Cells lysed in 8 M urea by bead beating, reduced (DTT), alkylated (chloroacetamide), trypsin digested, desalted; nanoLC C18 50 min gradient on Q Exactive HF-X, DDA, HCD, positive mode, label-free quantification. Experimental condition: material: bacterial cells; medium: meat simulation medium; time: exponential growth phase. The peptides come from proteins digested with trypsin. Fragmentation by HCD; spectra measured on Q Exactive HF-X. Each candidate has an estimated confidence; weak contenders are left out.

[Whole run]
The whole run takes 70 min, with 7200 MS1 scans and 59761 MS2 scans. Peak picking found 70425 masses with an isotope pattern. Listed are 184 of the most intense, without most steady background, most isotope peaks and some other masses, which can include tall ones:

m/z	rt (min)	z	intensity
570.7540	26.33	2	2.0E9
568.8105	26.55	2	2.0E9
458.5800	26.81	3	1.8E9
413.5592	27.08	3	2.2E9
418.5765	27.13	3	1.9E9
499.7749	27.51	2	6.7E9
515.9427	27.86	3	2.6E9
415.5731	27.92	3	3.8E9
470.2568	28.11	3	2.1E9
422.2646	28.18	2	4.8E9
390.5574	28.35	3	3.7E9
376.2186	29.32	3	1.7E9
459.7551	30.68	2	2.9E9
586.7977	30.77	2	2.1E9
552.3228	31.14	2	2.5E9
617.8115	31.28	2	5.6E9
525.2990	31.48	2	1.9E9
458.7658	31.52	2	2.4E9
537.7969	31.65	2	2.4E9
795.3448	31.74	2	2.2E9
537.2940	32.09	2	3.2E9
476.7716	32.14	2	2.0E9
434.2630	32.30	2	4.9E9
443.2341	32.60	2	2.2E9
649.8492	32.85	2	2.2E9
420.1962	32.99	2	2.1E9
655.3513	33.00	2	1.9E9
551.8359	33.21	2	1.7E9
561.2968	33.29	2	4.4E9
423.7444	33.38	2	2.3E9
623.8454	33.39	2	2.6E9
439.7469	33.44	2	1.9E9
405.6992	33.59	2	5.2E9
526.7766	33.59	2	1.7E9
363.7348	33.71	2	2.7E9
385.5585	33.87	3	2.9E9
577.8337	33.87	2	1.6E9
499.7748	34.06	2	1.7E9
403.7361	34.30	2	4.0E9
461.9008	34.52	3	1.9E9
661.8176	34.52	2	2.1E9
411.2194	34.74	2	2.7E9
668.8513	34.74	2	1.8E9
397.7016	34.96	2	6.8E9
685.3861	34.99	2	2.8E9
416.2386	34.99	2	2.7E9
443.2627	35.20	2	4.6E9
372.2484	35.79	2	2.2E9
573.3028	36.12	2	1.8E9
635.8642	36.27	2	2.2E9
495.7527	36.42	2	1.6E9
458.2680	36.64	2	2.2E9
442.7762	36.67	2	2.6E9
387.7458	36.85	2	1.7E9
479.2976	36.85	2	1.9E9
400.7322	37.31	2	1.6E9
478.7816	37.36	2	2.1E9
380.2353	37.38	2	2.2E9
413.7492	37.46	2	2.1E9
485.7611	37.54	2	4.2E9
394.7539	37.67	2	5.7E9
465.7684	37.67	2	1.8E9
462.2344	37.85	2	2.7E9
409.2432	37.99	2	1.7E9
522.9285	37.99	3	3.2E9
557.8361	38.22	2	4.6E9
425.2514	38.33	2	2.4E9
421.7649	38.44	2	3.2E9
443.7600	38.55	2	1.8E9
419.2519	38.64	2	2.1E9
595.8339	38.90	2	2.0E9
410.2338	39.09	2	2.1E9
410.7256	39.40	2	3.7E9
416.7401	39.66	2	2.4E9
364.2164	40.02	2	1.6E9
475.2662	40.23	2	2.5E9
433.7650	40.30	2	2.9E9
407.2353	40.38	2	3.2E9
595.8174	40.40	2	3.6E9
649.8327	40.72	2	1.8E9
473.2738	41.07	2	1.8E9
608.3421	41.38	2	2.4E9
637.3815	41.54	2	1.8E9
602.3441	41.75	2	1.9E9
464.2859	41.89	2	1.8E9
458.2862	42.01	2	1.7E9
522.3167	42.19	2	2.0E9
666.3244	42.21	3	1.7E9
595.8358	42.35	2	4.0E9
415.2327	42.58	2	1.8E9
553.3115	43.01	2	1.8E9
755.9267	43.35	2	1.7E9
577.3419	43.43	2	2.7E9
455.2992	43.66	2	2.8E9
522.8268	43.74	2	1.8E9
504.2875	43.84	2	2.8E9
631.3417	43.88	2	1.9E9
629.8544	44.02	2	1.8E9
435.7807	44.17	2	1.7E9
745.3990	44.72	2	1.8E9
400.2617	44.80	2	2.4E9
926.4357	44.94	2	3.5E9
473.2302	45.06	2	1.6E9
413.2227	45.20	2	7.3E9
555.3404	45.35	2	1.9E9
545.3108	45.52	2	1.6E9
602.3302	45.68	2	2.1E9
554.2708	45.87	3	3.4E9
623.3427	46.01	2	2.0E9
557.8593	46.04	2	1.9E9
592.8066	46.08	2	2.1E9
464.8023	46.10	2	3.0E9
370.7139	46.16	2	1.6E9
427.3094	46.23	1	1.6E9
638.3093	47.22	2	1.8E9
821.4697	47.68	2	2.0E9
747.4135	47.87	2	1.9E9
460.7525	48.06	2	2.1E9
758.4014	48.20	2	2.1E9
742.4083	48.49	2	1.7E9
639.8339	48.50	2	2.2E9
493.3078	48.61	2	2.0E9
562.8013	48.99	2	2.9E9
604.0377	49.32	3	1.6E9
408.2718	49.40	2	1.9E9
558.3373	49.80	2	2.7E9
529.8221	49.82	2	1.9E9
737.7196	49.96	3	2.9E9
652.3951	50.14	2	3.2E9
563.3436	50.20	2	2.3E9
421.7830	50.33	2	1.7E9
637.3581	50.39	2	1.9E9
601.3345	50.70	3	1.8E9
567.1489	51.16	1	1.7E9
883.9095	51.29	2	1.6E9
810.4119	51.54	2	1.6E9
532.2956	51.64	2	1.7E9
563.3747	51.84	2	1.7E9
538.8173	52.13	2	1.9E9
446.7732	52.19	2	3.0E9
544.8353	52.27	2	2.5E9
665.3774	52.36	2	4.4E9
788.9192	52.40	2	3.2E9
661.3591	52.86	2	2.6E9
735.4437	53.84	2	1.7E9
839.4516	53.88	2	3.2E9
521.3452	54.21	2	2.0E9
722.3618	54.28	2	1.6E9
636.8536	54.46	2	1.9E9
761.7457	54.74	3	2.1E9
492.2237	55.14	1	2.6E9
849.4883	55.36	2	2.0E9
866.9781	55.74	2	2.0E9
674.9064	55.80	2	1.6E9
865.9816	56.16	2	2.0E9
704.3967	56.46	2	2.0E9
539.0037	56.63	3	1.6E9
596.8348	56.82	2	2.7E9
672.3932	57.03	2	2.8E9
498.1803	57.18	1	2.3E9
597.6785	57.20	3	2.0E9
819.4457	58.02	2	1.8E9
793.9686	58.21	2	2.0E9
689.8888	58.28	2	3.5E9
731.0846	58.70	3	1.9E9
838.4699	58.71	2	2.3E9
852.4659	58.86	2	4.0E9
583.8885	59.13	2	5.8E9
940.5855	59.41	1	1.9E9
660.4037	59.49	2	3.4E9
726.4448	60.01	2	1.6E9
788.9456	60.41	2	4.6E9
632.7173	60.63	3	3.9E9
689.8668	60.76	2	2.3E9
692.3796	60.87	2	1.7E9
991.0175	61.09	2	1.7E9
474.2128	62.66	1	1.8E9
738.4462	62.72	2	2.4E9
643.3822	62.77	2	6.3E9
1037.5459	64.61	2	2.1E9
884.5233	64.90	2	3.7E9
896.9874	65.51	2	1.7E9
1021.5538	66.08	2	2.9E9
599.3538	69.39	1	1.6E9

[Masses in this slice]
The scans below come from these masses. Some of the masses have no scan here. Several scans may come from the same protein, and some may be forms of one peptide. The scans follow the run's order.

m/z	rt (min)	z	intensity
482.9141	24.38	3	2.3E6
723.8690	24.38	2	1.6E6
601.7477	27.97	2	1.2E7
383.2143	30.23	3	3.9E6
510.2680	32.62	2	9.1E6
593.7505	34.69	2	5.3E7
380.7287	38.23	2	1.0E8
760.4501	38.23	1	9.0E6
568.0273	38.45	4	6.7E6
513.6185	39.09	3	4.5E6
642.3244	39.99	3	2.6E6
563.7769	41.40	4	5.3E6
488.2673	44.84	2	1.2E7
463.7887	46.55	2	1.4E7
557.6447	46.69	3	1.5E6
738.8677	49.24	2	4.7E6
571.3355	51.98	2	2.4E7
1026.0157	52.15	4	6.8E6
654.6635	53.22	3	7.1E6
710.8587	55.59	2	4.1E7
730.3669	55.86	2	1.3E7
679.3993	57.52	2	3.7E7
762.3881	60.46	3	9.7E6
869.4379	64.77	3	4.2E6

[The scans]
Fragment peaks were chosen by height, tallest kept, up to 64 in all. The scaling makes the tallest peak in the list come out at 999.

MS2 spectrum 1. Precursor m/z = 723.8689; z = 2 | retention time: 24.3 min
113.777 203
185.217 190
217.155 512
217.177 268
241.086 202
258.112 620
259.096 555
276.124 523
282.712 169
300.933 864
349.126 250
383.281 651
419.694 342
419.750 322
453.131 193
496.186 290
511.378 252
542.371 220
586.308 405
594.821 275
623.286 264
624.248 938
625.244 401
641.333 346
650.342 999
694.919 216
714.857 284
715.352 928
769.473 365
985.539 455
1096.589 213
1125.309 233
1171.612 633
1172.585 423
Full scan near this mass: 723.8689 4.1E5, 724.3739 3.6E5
Marked peaks: 258.11 = y2-H2O | 259.10 = y2-NH3 | 276.12 = y2 | 383.28 = b3 | 419.75 = b7-H2O^2 | 511.38 = b4 | 586.31 = b10^2 | 641.33 = b11-H2O^2 | 650.34 = b11^2 | 714.86 = precursor-H2O^2 | 715.35 = precursor-NH3^2 | 769.47 = b6 | 985.54 = b8 | 1171.61 = b10
Top hit: RIIKEESEGEQE 90%

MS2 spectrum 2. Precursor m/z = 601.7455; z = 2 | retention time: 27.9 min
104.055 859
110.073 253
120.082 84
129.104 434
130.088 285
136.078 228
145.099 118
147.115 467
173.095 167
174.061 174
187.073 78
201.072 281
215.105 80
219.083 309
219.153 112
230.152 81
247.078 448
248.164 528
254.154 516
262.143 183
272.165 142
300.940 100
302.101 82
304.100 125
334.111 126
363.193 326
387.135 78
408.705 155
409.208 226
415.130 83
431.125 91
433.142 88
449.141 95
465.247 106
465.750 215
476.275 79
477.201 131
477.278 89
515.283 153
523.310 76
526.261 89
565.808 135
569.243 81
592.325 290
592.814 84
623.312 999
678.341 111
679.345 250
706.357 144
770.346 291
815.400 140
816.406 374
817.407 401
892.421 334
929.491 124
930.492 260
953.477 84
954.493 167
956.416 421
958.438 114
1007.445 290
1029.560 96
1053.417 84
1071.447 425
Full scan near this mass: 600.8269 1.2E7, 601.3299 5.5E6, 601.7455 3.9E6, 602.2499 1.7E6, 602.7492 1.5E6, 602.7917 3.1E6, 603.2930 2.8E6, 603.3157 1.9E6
Marked peaks: 104.06 = imm. M | 129.10 = y1-H2O | 130.09 = y1-NH3 | 136.08 = imm. Y | 147.12 = y1 | 187.07 = internal GE | 219.08 = a2 | 247.08 = b2 | 262.14 = y2 | 302.10 = internal DGE | 304.10 = b3 | 334.11 = internal GEM(+15.99) | 363.19 = y3 | 415.13 = b4-H2O | 433.14 = b4 | 449.14 = internal DGEM(+15.99) | 477.20 = internal PYTD | 526.26 = y4 | 623.31 = y5 | 770.35 = y6 | 892.42 = y8-CH4SO | 956.42 = y8 | 1007.45 = y9-CH4SO | 1071.45 = y9
Top hit: MDGEM(+15.99)PYTDK 99%

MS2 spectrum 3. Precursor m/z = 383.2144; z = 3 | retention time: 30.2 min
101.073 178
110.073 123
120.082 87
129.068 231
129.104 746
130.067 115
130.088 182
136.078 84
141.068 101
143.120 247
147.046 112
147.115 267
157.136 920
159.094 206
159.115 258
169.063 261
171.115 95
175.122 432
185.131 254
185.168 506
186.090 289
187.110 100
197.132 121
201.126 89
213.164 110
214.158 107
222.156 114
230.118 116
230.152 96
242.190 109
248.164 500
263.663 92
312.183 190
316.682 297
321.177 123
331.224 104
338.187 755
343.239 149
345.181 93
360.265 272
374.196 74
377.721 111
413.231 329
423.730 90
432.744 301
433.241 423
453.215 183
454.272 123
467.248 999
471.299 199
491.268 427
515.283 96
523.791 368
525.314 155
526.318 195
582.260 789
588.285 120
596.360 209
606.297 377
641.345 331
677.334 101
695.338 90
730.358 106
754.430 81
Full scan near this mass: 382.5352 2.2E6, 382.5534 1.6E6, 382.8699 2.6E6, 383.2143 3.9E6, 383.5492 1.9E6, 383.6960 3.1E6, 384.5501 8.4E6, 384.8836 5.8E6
Marked peaks: 101.07 = imm. Q | 129.10 = y1-H2O | 130.09 = y1-NH3 | 147.12 = y1 | 159.09 = imm. W | 230.15 = y2-H2O | 242.19 = b2 | 248.16 = y2 | 343.24 = b3 | 454.27 = b4-NH3 | 471.30 = b4 | 491.27 = y4 | 525.31 = b5-NH3 | 588.29 = y5-H2O | 606.30 = y5 | 677.33 = y6
Top hit: KITQADGWTK 99%

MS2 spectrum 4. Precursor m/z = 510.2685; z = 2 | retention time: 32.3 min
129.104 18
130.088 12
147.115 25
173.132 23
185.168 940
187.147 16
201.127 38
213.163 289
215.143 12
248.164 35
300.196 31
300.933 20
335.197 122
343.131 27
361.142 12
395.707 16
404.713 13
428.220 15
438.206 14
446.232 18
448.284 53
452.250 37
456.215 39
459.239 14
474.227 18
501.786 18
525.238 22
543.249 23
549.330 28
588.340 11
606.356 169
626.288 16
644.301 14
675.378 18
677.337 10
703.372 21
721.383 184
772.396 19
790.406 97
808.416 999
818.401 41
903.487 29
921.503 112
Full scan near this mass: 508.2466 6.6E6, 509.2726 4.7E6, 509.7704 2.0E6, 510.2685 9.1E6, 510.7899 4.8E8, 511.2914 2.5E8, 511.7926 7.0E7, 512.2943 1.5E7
Against scan 3, the neutral mass is about 128.10 Da lighter. The peaks in common include that scan's y1, y2 and y6. Shifted by that mass: scan 3's b3 to 215.14 (b2 here).
Marked peaks: 129.10 = y1-H2O | 130.09 = y1-NH3 | 147.12 = y1 | 187.15 = a2 | 215.14 = b2 | 248.16 = y2 | 474.23 = y4-NH3 | 677.34 = y6
Top hit: ITQADGWTK 90%

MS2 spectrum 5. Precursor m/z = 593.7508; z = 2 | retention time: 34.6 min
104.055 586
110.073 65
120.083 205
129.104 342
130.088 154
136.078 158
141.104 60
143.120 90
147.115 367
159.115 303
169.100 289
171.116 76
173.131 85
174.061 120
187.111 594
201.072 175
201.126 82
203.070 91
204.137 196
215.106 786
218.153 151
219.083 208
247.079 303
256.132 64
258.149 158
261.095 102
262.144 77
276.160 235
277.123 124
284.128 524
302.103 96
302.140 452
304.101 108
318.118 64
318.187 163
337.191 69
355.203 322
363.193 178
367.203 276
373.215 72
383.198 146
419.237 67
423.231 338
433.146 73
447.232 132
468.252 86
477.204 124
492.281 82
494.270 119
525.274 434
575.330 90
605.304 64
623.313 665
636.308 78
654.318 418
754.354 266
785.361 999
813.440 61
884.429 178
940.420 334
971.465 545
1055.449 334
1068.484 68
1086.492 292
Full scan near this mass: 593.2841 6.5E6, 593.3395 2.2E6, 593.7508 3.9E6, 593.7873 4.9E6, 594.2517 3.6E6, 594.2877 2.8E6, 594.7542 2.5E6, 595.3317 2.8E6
Against scan 2, the neutral mass is about 15.99 Da lighter. The peaks in common include that scan's b2, b3, b4, y1, y2, y3 and y5. Shifted by that mass: that scan's y6 to 754.35, y8 to 940.42, y9 to 1055.45.
Marked peaks: 104.06 = imm. M | 129.10 = y1-H2O | 130.09 = y1-NH3 | 136.08 = imm. Y | 147.12 = y1 | 219.08 = a2 | 247.08 = b2 | 262.14 = y2 | 302.10 = internal DGE | 304.10 = b3 | 318.12 = internal GEM | 363.19 = y3 | 433.15 = b4 | 477.20 = internal PYTD | 605.30 = y5-H2O | 623.31 = y5 | 754.35 = y6 | 940.42 = y8 | 1055.45 = y9
Top hit: MDGEMPYTDK 99%
Likely co-fragmented peptide: VDSVMEGTYGK/2 at m/z 593.28, with 204.14 = y2 | 215.11 = b2 | 302.14 = b3 | 367.20 = y3 | 468.25 = y4 | 525.27 = y5 | 654.32 = y6 | 785.36 = y7 | 884.43 = y8 | 971.47 = y9 | 1086.49 = y10

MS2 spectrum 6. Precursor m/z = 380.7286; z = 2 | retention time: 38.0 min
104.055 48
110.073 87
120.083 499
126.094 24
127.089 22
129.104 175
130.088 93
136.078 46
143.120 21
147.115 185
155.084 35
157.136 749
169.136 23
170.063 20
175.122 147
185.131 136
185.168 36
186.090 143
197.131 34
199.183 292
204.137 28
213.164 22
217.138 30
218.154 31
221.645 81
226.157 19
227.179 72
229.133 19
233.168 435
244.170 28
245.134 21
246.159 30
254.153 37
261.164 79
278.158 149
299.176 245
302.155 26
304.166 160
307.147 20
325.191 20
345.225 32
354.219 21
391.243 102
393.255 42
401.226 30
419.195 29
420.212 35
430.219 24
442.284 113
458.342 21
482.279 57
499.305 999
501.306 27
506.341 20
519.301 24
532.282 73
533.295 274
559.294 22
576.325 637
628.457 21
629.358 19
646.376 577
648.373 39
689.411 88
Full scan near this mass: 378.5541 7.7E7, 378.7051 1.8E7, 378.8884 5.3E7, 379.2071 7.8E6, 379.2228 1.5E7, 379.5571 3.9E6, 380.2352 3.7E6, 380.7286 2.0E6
Marked peaks: 104.06 = imm. M | 129.10 = y1-H2O | 130.09 = y1-NH3 | 147.12 = y1 | 157.14 = a2 | 185.13 = b2 | 278.16 = y2 | 299.18 = internal LGQ | 391.24 = y3 | 430.22 = internal GQLM | 519.30 = y4 | 559.29 = y5-NH3 | 576.33 = y5 | 689.41 = y6
Top hit: ALGQLMK 99%

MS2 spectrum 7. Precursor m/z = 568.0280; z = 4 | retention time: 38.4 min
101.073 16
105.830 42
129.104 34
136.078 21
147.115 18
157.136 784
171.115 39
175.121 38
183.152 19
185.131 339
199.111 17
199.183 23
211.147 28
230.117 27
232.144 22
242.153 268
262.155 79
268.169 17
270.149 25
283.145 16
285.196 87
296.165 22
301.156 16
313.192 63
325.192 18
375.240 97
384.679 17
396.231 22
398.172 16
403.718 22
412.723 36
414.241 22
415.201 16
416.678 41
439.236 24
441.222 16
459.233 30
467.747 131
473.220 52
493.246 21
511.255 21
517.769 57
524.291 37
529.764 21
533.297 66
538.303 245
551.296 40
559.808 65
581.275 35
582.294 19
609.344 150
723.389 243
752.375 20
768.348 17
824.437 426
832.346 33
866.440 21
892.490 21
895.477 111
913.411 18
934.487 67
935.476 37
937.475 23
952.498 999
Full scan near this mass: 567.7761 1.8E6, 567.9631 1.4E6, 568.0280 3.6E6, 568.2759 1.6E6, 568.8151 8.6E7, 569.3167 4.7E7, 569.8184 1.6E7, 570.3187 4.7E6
Marked peaks: 157.14 = a2 | 175.12 = y1 | 185.13 = b2 | 232.14 = y2 | 384.68 = y8-CH4SO^2 | 416.68 = y8^2 | 441.22 = y9-CH4SO^2 | 473.22 = y9^2 | 529.76 = y10^2 | 768.35 = y8-CH4SO | 832.35 = y8
Top hit: AIVAHC(+57.02)EDNSLILGGSM(+15.99)HDGR picked at isotope +1 75% / anything else 25%

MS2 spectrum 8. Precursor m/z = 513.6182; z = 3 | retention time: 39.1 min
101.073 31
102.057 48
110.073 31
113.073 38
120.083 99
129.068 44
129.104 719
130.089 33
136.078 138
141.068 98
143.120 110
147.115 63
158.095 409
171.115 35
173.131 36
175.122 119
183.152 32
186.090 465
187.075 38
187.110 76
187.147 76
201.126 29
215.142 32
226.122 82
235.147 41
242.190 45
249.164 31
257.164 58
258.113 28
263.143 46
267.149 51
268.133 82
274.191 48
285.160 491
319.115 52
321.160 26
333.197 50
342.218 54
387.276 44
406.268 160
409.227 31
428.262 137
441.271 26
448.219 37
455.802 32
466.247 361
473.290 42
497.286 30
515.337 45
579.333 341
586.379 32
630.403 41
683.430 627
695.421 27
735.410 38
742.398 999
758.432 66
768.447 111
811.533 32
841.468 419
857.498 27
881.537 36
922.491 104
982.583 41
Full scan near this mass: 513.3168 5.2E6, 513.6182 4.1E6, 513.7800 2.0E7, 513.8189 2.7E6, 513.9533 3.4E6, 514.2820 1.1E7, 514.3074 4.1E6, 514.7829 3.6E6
Marked peaks: 101.07 = a2 | 102.06 = imm. E | 110.07 = imm. H | 129.07 = b2 | 129.10 = y1-H2O | 130.09 = y1-NH3 | 147.12 = y1 | 201.13 = y2-NH3 | 258.11 = b3 | 342.22 = y4-H2O | 441.27 = y9^2 | 497.29 = y5 | 768.45 = y8 | 881.54 = y9 | 982.58 = y10
Top hit: AGEEAVTIGTIHAAAK 90%
Likely co-fragmented peptide: NAVYIGAYR/2 at m/z 513.78, with 175.12 = y1 | 186.09 = b2 | 285.16 = b3 | 409.23 = y3 | 466.25 = y4 | 579.33 = y5 | 742.40 = y6 | 841.47 = y7

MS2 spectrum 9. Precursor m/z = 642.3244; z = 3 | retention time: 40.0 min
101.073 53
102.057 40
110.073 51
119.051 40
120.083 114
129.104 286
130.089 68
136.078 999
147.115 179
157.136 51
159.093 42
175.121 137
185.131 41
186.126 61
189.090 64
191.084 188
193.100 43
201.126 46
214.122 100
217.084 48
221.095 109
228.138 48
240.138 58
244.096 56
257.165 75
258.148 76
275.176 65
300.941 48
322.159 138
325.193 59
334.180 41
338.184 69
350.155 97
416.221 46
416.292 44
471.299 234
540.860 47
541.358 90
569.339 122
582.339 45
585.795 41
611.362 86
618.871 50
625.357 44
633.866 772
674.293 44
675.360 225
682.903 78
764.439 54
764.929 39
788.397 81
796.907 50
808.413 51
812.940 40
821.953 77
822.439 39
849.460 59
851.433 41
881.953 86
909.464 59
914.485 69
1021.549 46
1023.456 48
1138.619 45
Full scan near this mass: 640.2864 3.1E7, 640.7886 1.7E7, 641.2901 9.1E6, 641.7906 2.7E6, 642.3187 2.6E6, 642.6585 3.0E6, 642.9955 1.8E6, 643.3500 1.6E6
Marked peaks: none
Top hit: unknown

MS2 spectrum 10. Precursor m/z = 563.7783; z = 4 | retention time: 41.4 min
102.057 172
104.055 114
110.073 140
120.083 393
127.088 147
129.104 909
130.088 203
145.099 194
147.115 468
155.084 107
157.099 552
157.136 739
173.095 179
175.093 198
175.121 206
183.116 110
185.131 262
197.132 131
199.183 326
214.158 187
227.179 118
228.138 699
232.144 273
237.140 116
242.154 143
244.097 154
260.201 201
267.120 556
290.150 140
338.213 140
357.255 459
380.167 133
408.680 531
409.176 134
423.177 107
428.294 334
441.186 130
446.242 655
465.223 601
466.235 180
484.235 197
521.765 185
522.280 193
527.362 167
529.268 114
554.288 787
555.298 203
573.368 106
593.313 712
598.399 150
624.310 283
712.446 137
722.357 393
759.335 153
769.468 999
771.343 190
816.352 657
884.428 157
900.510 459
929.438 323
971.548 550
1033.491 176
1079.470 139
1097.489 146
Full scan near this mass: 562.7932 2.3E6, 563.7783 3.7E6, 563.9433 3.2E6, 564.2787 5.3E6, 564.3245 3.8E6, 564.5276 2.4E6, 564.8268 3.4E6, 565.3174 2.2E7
Marked peaks: 102.06 = imm. E | 104.06 = imm. M | 110.07 = imm. H | 157.14 = a2 | 175.12 = y1 | 185.13 = b2 | 232.14 = y2 | 380.17 = y7^2 | 408.68 = y8^2 | 465.22 = y9^2 | 484.24 = y4 | 521.77 = y10^2 | 759.34 = y7 | 816.35 = y8 | 929.44 = y9 | 1079.47 = b10-H2O | 1097.49 = b10
Top hit: AIVAHC(+57.02)EDNSLILGGSMHDGR 90%
Likely co-fragmented peptide: GVAMGNAVAPLK/2 at m/z 564.32, with 147.12 = y1 | 157.10 = b2 | 228.14 = b3 | 260.20 = y2 | 357.26 = y3 | 428.29 = y4 | 527.36 = y5 | 598.40 = y6 | 712.45 = y7 | 769.47 = y8 | 900.51 = y9 | 971.55 = y10

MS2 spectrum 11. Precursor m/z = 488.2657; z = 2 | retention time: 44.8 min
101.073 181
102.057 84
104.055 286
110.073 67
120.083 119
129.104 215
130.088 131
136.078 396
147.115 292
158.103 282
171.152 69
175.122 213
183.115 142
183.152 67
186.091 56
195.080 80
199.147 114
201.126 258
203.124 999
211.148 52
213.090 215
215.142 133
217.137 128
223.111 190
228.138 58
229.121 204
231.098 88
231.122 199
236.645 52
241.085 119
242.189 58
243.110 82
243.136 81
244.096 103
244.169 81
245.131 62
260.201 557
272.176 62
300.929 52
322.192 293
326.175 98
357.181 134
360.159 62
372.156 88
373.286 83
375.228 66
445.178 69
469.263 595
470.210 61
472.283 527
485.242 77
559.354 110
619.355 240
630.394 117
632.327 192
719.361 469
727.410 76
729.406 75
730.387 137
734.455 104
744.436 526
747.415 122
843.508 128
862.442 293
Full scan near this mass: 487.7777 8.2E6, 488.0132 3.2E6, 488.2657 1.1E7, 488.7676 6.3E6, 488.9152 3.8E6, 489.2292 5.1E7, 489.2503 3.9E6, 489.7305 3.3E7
Marked peaks: 101.07 = imm. Q | 120.08 = imm. F | 129.10 = y1-H2O | 130.09 = y1-NH3 | 147.12 = y1 | 201.13 = a2 | 229.12 = b2 | 236.65 = y4^2 | 242.19 = y2-H2O | 260.20 = y2 | 326.18 = internal PDL | 357.18 = b3 | 360.16 = internal FPD | 375.23 = y3 | 472.28 = y4 | 619.36 = y5 | 729.41 = y6-H2O | 730.39 = y6-NH3 | 747.42 = y6 | 862.44 = y7
Top hit: LDQFPDLK 90%
Likely co-fragmented peptide: MVNAGELLK/2 at m/z 487.78, with 231.12 = b2 | 373.29 = y3 | 559.35 = y5 | 630.39 = y6 | 744.44 = y7 | 843.51 = y8

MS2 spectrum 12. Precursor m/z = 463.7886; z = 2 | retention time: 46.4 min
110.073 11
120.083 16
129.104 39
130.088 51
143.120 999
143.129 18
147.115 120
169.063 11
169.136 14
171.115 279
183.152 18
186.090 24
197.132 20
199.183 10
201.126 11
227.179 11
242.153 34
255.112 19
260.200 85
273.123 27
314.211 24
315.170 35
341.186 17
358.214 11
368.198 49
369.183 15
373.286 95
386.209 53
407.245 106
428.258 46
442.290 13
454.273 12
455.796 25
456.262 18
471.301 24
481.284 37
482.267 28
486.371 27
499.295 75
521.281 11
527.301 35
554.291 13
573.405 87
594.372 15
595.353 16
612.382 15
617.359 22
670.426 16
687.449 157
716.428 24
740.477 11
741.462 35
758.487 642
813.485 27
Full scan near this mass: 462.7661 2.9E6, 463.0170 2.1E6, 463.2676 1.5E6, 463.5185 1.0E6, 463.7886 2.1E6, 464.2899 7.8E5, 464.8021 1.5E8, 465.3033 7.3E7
Marked peaks: 129.10 = y1-H2O | 130.09 = y1-NH3 | 147.12 = y1 | 183.15 = a2 | 260.20 = y2 | 373.29 = y3 | 407.25 = y7^2 | 554.29 = b5 | 617.36 = y5 | 716.43 = y6 | 813.49 = y7
Top hit: LPVDEIIK 99%

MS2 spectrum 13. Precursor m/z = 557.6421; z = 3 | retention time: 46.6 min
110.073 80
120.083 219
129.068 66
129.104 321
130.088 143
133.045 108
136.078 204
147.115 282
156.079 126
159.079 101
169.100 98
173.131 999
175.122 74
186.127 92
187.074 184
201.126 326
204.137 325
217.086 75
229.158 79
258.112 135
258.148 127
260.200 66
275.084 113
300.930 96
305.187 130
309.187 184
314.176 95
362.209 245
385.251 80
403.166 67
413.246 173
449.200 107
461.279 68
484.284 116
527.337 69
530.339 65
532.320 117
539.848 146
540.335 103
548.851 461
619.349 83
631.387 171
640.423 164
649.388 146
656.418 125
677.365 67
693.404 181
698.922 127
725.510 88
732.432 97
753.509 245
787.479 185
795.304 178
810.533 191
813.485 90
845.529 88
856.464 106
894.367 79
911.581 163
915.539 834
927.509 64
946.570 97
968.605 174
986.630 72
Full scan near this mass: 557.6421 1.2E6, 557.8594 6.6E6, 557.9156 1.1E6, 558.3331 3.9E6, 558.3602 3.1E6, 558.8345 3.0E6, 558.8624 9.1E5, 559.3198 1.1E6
Relative to scan 12, the neutral mass is about 744.34 Da heavier. The peaks in common include scan 12's y1, y2 and y7.
Marked peaks: 129.10 = y1-H2O | 130.09 = y1-NH3 | 133.05 = a1 | 147.12 = y1 | 260.20 = y2 | 275.08 = b2 | 309.19 = y5^2 | 649.39 = y11^2 | 698.92 = y12^2 | 813.49 = y7
Top hit: C(+57.02)NVTNRLPVDEIIK 90%
Likely co-fragmented peptide: RLGISLLGTGK/2 at m/z 557.86, with 204.14 = y2 | 305.19 = y3 | 362.21 = y4 | 527.34 = b5 | 640.42 = b6 | 753.51 = b7 | 810.53 = b8 | 911.58 = b9 | 968.61 = b10

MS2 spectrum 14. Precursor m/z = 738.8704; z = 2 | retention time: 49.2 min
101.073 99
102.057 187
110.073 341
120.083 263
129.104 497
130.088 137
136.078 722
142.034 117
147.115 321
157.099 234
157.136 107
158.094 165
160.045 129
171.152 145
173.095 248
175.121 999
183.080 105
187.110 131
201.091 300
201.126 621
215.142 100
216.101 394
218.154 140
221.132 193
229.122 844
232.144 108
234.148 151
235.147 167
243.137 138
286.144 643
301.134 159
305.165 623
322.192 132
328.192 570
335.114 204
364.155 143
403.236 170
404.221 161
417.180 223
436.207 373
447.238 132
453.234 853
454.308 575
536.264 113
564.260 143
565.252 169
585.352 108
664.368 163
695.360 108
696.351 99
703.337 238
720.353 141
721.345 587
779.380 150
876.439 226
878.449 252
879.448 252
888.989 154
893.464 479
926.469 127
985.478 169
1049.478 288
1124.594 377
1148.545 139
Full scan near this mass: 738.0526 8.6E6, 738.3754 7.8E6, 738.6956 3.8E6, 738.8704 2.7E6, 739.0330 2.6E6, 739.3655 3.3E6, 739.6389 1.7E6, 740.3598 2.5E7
Marked peaks: 129.10 = y1-H2O | 130.09 = y1-NH3 | 147.12 = y1 | 201.13 = a2 | 229.12 = b2 | 328.19 = b3 | 454.31 = y4 | 585.35 = y5 | 985.48 = y9-CH4SO | 1049.48 = y9 | 1148.55 = y10
Top hit: DIVVSM(+15.99)DDMPPLK picked at isotope +1 95%

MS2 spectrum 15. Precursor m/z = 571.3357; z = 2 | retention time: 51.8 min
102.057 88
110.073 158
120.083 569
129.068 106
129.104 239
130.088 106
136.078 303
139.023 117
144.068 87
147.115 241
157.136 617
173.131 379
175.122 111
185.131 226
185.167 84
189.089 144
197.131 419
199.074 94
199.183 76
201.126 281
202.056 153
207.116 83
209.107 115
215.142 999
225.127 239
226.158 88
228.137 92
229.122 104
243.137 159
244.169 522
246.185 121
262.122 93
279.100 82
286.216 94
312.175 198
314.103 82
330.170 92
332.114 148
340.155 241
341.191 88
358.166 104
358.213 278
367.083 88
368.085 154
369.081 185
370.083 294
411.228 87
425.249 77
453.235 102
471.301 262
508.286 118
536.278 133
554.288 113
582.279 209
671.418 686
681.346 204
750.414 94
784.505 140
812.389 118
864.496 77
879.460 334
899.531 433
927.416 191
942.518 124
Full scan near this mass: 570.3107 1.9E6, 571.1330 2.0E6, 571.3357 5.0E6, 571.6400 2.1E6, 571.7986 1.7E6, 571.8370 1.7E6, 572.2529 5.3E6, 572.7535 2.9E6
Marked peaks: 102.06 = a1 | 129.10 = y1-H2O | 130.09 = y1-NH3 | 147.12 = y1 | 215.14 = a2 | 225.13 = b2-H2O | 226.16 = y2-H2O | 243.14 = b2 | 244.17 = y2 | 330.17 = a3 | 340.16 = b3-H2O | 358.17 = b3 | 358.21 = y3 | 471.30 = y4 | 554.29 = b5-H2O | 671.42 = y6 | 784.51 = y7 | 899.53 = y8
Top hit: EIDLTVLNPK 99%
Likely co-fragmented peptide: DTDMVEMFR/2 at m/z 572.25, with 175.12 = y1 | 332.11 = b3 | 453.24 = y3 | 582.28 = y4 | 681.35 = y5 | 812.39 = y6 | 927.42 = y7

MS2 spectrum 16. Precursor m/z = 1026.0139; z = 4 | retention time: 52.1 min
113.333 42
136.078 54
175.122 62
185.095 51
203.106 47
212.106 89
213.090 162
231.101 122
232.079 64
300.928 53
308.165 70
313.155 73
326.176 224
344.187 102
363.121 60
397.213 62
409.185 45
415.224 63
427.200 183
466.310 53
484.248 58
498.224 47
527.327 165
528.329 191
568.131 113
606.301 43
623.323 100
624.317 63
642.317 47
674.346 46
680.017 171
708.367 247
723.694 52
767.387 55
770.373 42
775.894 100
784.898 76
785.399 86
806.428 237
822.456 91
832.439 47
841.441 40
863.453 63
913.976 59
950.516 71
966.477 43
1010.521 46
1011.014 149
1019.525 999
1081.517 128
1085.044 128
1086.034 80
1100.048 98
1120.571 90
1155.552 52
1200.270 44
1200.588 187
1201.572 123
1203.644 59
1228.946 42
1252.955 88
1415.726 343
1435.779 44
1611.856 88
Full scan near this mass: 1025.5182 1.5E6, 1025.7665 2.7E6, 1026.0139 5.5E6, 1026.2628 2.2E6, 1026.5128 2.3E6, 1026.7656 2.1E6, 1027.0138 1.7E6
Marked peaks: 175.12 = y1 | 203.11 = a2 | 212.11 = internal PN | 213.09 = b2-H2O | 231.10 = b2 | 232.08 = internal C(+57.02)A | 313.16 = internal PNT | 326.18 = b3-H2O | 344.19 = b3 | 363.12 = internal C(+57.02)AM | 397.21 = b4-H2O | 415.22 = b4 | 427.20 = internal PNTN | 484.25 = b5-H2O | 623.32 = internal PNTNPV | 642.32 = b7-H2O | 680.02 = y19^3 | 708.37 = y13^2 | 723.69 = y20^3 | 784.90 = b17-H2O^2 | 785.40 = b17-H2O^2+i | 806.43 = y15^2 | 841.44 = b18-H2O^2 | 863.45 = y16^2 | 913.98 = y17^2 | 1010.52 = y19-H2O^2 | 1011.01 = y19-NH3^2 | 1019.53 = y19^2 | 1085.04 = y20^2 | 1120.57 = y21^2 | 1200.59 = y22^2 | 1203.64 = y11 | 1228.95 = y36^3 | 1415.73 = y13 | 1611.86 = y15
Top hit: ETIASGTLAAAHGGFTTIC(+57.02)AMPNTNPVPDSAANMQALNKR picked at isotope +2 90%

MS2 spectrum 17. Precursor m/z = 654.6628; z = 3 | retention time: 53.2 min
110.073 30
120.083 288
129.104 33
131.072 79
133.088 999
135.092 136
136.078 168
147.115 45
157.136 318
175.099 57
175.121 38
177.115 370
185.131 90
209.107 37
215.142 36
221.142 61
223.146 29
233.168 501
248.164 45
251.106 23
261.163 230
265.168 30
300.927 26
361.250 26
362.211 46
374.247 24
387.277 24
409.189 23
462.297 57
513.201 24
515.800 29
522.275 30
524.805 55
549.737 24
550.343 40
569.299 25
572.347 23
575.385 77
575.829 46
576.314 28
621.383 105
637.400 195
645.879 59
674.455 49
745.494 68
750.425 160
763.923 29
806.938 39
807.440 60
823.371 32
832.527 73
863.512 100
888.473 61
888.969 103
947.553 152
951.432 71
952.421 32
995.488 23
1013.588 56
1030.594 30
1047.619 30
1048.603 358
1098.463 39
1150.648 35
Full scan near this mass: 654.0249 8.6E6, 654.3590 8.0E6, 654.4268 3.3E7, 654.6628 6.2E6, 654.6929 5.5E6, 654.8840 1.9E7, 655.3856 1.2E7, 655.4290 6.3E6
Marked peaks: 110.07 = imm. H | 136.08 = imm. Y | 175.12 = y1 | 209.11 = b2 | 387.28 = y3 | 409.19 = b4 | 522.28 = b5 | 549.74 = b11^2 | 550.34 = y4 | 621.38 = y5 | 750.43 = y6 | 823.37 = b8 | 863.51 = y7 | 951.43 = b10 | 1098.46 = b11
Top hit: AHEALGEDAGM(+15.99)IEAYLVR picked at isotope +1 90%

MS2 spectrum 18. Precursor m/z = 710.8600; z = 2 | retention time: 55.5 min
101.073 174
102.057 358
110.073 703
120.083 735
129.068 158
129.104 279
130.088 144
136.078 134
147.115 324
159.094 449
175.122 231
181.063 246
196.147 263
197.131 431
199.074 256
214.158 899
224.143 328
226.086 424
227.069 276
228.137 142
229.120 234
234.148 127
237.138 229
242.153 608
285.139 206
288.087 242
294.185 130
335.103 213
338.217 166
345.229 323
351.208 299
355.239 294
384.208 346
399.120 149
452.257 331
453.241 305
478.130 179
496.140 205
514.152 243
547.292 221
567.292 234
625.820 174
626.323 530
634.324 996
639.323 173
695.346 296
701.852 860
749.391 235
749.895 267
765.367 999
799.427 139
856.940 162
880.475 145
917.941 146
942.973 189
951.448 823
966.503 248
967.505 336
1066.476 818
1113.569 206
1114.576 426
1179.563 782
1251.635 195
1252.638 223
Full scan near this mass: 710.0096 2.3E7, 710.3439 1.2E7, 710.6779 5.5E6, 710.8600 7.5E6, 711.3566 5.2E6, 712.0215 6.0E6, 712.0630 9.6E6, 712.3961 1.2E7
Marked peaks: 101.07 = a1 | 159.09 = imm. W | 175.12 = y1 | 214.16 = a2 | 224.14 = b2-H2O | 229.12 = internal LD | 242.15 = b2 | 345.23 = y3 | 355.24 = b3 | 452.26 = b4-H2O | 453.24 = b4-NH3 | 547.29 = y5 | 634.32 = y6 | 639.32 = b5-NH3 | 701.85 = precursor-H2O^2 | 765.37 = y7 | 951.45 = y8 | 1066.48 = y9 | 1179.56 = y10
Top hit: QLLDWMSSDVAR 99%
Likely co-fragmented peptide: ENGDDVFVHFSAIQSEGFK/3 at m/z 709.34, with 147.12 = y1 | 294.19 = y2 | 351.21 = y3 | 695.35 = y6 | 966.50 = y9 | 1113.57 = y10

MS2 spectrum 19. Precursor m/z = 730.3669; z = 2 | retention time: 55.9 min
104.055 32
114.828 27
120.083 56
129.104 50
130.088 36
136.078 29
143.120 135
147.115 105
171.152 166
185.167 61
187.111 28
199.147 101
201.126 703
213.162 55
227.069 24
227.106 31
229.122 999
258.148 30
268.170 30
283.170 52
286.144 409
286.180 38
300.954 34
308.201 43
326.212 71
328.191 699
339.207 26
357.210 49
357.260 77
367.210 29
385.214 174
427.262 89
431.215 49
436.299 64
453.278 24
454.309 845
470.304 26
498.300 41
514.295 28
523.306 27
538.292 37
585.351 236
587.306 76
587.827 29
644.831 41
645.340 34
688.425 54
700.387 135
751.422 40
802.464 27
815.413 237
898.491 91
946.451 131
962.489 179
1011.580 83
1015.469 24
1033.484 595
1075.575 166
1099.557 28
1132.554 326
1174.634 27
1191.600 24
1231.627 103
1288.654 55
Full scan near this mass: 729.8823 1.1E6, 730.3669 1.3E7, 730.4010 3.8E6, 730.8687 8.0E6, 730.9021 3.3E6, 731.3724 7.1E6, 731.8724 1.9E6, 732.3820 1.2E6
Marked peaks: 104.06 = imm. M | 129.10 = y1-H2O | 130.09 = y1-NH3 | 147.12 = y1 | 171.15 = internal VV-CO | 185.17 = internal IV-CO | 187.11 = internal VS | 199.15 = internal VV | 201.13 = a2 | 213.16 = internal IV | 229.12 = b2 | 268.17 = internal VVS-H2O | 286.18 = internal VVS | 308.20 = internal PPL | 328.19 = b3 | 427.26 = b4 | 436.30 = y4-H2O | 454.31 = y4 | 514.30 = b5 | 585.35 = y5 | 645.34 = b6 | 700.39 = y6 | 815.41 = y7 | 946.45 = y8 | 1015.47 = y9-H2O | 1033.48 = y9 | 1132.55 = y10 | 1231.63 = y11
Top hit: DIVVSMDDMPPLK 90%
Likely co-fragmented peptide: GDLVLFDLGVM(+15.99)HK/2 at m/z 730.40, with 286.14 = b3 | 385.21 = b4 | 431.22 = y3 | 498.30 = b5 | 587.31 = y5 | 962.49 = y8 | 1075.58 = y9

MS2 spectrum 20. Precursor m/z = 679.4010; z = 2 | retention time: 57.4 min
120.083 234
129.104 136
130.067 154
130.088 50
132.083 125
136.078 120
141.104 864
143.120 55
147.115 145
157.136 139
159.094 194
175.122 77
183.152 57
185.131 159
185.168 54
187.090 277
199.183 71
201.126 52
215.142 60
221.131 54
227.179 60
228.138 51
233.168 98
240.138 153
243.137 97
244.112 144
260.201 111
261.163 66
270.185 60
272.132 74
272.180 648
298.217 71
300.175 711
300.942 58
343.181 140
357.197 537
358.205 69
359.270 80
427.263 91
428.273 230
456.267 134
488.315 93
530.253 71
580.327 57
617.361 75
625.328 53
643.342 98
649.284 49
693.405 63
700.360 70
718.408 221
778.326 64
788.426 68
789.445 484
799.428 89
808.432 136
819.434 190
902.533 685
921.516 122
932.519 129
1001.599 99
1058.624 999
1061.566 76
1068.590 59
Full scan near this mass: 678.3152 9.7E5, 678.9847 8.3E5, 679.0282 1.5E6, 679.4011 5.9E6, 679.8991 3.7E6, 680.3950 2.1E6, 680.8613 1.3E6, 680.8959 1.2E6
Marked peaks: 129.10 = y1-H2O | 130.09 = y1-NH3 | 147.12 = y1 | 157.14 = internal LA-CO | 159.09 = imm. W | 185.13 = internal LA | 244.11 = internal WG | 260.20 = y2 | 270.19 = internal GVL | 272.18 = a2 | 300.18 = b2 | 343.18 = internal WGV | 357.20 = b3 | 359.27 = y3 | 428.27 = a4 | 456.27 = b4 | 488.32 = y4 | 617.36 = y5 | 718.41 = y6 | 789.45 = y7 | 902.53 = y8 | 1001.60 = y9 | 1058.62 = y10
Top hit: LWGVLATEEVIK 99%

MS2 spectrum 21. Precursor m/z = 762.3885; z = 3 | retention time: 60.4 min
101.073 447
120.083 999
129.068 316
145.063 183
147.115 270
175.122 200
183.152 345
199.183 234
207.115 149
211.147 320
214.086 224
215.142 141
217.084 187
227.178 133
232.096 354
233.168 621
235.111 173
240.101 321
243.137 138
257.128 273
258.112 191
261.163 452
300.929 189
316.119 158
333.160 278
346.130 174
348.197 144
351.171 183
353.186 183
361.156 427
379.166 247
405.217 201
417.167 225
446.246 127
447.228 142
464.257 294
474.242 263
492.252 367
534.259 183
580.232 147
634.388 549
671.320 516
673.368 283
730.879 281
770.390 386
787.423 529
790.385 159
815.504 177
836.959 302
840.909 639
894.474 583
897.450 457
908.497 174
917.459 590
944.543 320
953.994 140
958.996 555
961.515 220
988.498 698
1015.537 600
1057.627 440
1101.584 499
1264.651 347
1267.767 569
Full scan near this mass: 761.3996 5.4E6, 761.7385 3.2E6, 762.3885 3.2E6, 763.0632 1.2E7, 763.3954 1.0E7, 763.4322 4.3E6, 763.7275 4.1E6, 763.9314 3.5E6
Marked peaks: 120.08 = imm. F | 145.06 = b2 | 175.12 = y1 | 214.09 = b3-H2O | 232.10 = b3 | 316.12 = internal DEA | 346.13 = internal TDE | 348.20 = internal SFL | 351.17 = a4 | 361.16 = b4-H2O | 379.17 = b4 | 405.22 = y3 | 417.17 = internal TDEA | 464.26 = a5 | 474.24 = b5-H2O | 492.25 = b5 | 534.26 = y4 | 671.32 = y5 | 770.39 = y6 | 790.39 = y13^2 | 840.91 = y14^2 | 897.45 = y15^2 | 917.46 = y7 | 953.99 = y16^2 | 988.50 = y8 | 1101.58 = y9 | 1264.65 = y10
Top hit: SGSFLITDEAYLAFVHETER 99%

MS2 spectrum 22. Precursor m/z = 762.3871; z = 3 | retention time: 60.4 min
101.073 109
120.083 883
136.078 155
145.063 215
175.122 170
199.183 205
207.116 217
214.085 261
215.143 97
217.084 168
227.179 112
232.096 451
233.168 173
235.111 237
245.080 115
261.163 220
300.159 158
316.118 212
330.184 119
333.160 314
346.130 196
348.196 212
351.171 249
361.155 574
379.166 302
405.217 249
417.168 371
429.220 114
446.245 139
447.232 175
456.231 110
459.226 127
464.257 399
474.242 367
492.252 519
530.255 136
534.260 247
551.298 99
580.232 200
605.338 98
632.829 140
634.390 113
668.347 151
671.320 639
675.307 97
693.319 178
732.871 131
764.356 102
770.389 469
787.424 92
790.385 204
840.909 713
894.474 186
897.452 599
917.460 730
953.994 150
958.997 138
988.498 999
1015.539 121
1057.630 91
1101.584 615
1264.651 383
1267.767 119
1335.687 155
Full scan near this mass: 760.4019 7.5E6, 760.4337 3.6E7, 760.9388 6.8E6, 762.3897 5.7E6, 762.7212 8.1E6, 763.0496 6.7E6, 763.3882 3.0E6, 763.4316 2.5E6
Same precursor as scan 21 and at about the same time. The peaks in common include that scan's y7, y8, y9, y10, y13^2, y14^2, y15^2 and y16^2.
Marked peaks: 120.08 = imm. F | 136.08 = imm. Y | 145.06 = b2 | 175.12 = y1 | 199.18 = internal LI-CO | 207.12 = internal SF-CO | 214.09 = b3-H2O | 215.14 = internal IT | 217.08 = internal TD | 227.18 = internal LI | 232.10 = b3 | 233.17 = internal FL-CO | 235.11 = internal SF | 245.08 = internal DE | 261.16 = internal FL | 316.12 = internal DEA | 330.18 = internal SFL-H2O | 346.13 = internal TDE | 348.20 = internal SFL | 351.17 = a4 | 361.16 = b4-H2O | 379.17 = b4 | 405.22 = y3 | 417.17 = internal TDEA | 464.26 = a5 | 474.24 = b5-H2O | 492.25 = b5 | 534.26 = y4 | 551.30 = y9^2 | 605.34 = b6 | 632.83 = y10^2 | 668.35 = y11^2 | 671.32 = y5 | 732.87 = y12^2 | 770.39 = y6 | 790.39 = y13^2 | 840.91 = y14^2 | 897.45 = y15^2 | 917.46 = y7 | 953.99 = y16^2 | 988.50 = y8 | 1101.58 = y9 | 1264.65 = y10 | 1335.69 = y11
Top hit: SGSFLITDEAYLAFVHETER 99%

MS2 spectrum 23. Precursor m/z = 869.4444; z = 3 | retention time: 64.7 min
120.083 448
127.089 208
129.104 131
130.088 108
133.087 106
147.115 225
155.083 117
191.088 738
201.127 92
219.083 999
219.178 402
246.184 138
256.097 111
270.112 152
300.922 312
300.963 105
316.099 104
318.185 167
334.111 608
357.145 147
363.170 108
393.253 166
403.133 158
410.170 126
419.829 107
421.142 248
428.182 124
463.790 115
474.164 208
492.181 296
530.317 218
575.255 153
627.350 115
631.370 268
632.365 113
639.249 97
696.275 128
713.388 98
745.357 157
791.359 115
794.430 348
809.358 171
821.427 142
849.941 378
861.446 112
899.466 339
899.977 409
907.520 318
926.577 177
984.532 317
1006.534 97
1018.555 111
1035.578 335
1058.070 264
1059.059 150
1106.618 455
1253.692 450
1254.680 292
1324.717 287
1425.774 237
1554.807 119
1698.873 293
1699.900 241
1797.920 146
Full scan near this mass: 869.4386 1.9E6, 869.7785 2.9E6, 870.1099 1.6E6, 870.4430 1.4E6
Marked peaks: 120.08 = imm. F | 129.10 = y1-H2O | 130.09 = y1-NH3 | 147.12 = y1 | 155.08 = b2-CH4SO | 191.09 = a2 | 219.08 = b2 | 246.18 = y2 | 270.11 = b3-CH4SO | 316.10 = b3-H2O | 318.19 = internal FGI | 334.11 = b3 | 357.15 = b4-CH4SO | 363.17 = internal SAFG | 393.25 = y3 | 403.13 = b4-H2O | 421.14 = b4 | 428.18 = b5-CH4SO | 474.16 = b5-H2O | 492.18 = b5 | 530.32 = y4 | 575.26 = b6-CH4SO | 627.35 = y10^2 | 631.37 = y5 | 639.25 = b6 | 696.28 = b7 | 713.39 = y12^2 | 745.36 = b8-CH4SO | 791.36 = b8-H2O | 794.43 = y6 | 809.36 = b8 | 821.43 = y14^2 | 849.94 = y15^2 | 899.47 = y16^2 | 907.52 = y7 | 984.53 = y18^2 | 1018.56 = y8-NH3 | 1035.58 = y8 | 1058.07 = y19^2 | 1106.62 = y9 | 1253.69 = y10 | 1324.72 = y11 | 1425.77 = y12 | 1554.81 = y13 | 1698.87 = y15 | 1797.92 = y16
Top hit: M(+15.99)ADSAFGIVGSETAFAQLYTHFVK 90%

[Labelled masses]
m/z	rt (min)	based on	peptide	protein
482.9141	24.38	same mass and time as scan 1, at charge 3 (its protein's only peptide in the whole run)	RIIKEESEGEQE	Heme ABC transporter (A0A1D2K446) (rests on one peptide)
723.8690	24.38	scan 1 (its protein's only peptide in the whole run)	RIIKEESEGEQE	Heme ABC transporter (A0A1D2K446) (rests on one peptide)
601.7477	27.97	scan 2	MDGEM(+15.99)PYTDK	DNA-binding protein (A0A291BV87)
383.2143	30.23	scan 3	KITQADGWTK	DNA-binding protein (A0A291BV87)
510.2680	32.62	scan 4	ITQADGWTK	DNA-binding protein (A0A291BV87)
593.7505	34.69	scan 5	MDGEMPYTDK	DNA-binding protein (A0A291BV87)
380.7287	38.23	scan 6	ALGQLMK	DNA-binding protein (A0A291BV87)
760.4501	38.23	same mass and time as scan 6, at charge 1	ALGQLMK	DNA-binding protein (A0A291BV87)
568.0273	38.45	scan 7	AIVAHC(+57.02)EDNSLILGGSM(+15.99)HDGR picked at isotope +1 (uncertain)	pyrC, if the peptide is right
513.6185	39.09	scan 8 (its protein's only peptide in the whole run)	AGEEAVTIGTIHAAAK	Uncharacterized protein (A0A2X0Q2Y4) (rests on one peptide)
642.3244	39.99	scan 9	unknown	-
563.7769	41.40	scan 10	AIVAHC(+57.02)EDNSLILGGSMHDGR	pyrC
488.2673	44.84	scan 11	LDQFPDLK	NAD(P)/FAD-dependent oxidoreductase (A0A1D2KAW5)
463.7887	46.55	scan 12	LPVDEIIK	NAD(P)/FAD-dependent oxidoreductase (A0A1D2KAW5)
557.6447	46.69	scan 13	C(+57.02)NVTNRLPVDEIIK	NAD(P)/FAD-dependent oxidoreductase (A0A1D2KAW5)
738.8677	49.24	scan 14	DIVVSM(+15.99)DDMPPLK picked at isotope +1	DNA-binding protein (A0A291BV87)
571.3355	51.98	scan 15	EIDLTVLNPK	NAD(P)/FAD-dependent oxidoreductase (A0A1D2KAW5)
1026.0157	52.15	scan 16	ETIASGTLAAAHGGFTTIC(+57.02)AMPNTNPVPDSAANMQALNKR picked at isotope +2	pyrC
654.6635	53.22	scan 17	AHEALGEDAGM(+15.99)IEAYLVR picked at isotope +1	DNA-binding protein (A0A291BV87)
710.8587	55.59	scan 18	QLLDWMSSDVAR	pyrC
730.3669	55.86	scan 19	DIVVSMDDMPPLK	DNA-binding protein (A0A291BV87)
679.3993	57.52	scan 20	LWGVLATEEVIK	DNA-binding protein (A0A291BV87)
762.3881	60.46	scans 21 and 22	SGSFLITDEAYLAFVHETER	DNA-binding protein (A0A291BV87)
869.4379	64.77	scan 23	M(+15.99)ADSAFGIVGSETAFAQLYTHFVK	pyrC

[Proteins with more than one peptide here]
- Scans 2, 3, 4, 5, 6, 14, 17, 19, 20, 21 and 22: 8 peptides of DNA-binding protein (BTBSAS_100025, A0A291BV87). These scans cover residues 104-116, 138-149, 174-193, 224-251, 271-277 and 280-289 of its 308 residues.
- Scans 10, 16, 18 and 23: 4 peptides of Dihydroorotase (pyrC, A0A1D2LDK1). These scans cover residues 71-110, 178-198, 321-344 and 352-363 of its 428 residues. Scan 7 may belong here too.
- Scans 11, 12, 13 and 15: 4 peptides of NAD(P)/FAD-dependent oxidoreductase (CNY62_09535, A0A1D2KAW5). These scans cover residues 49-62, 217-226 and 272-279 of its 431 residues.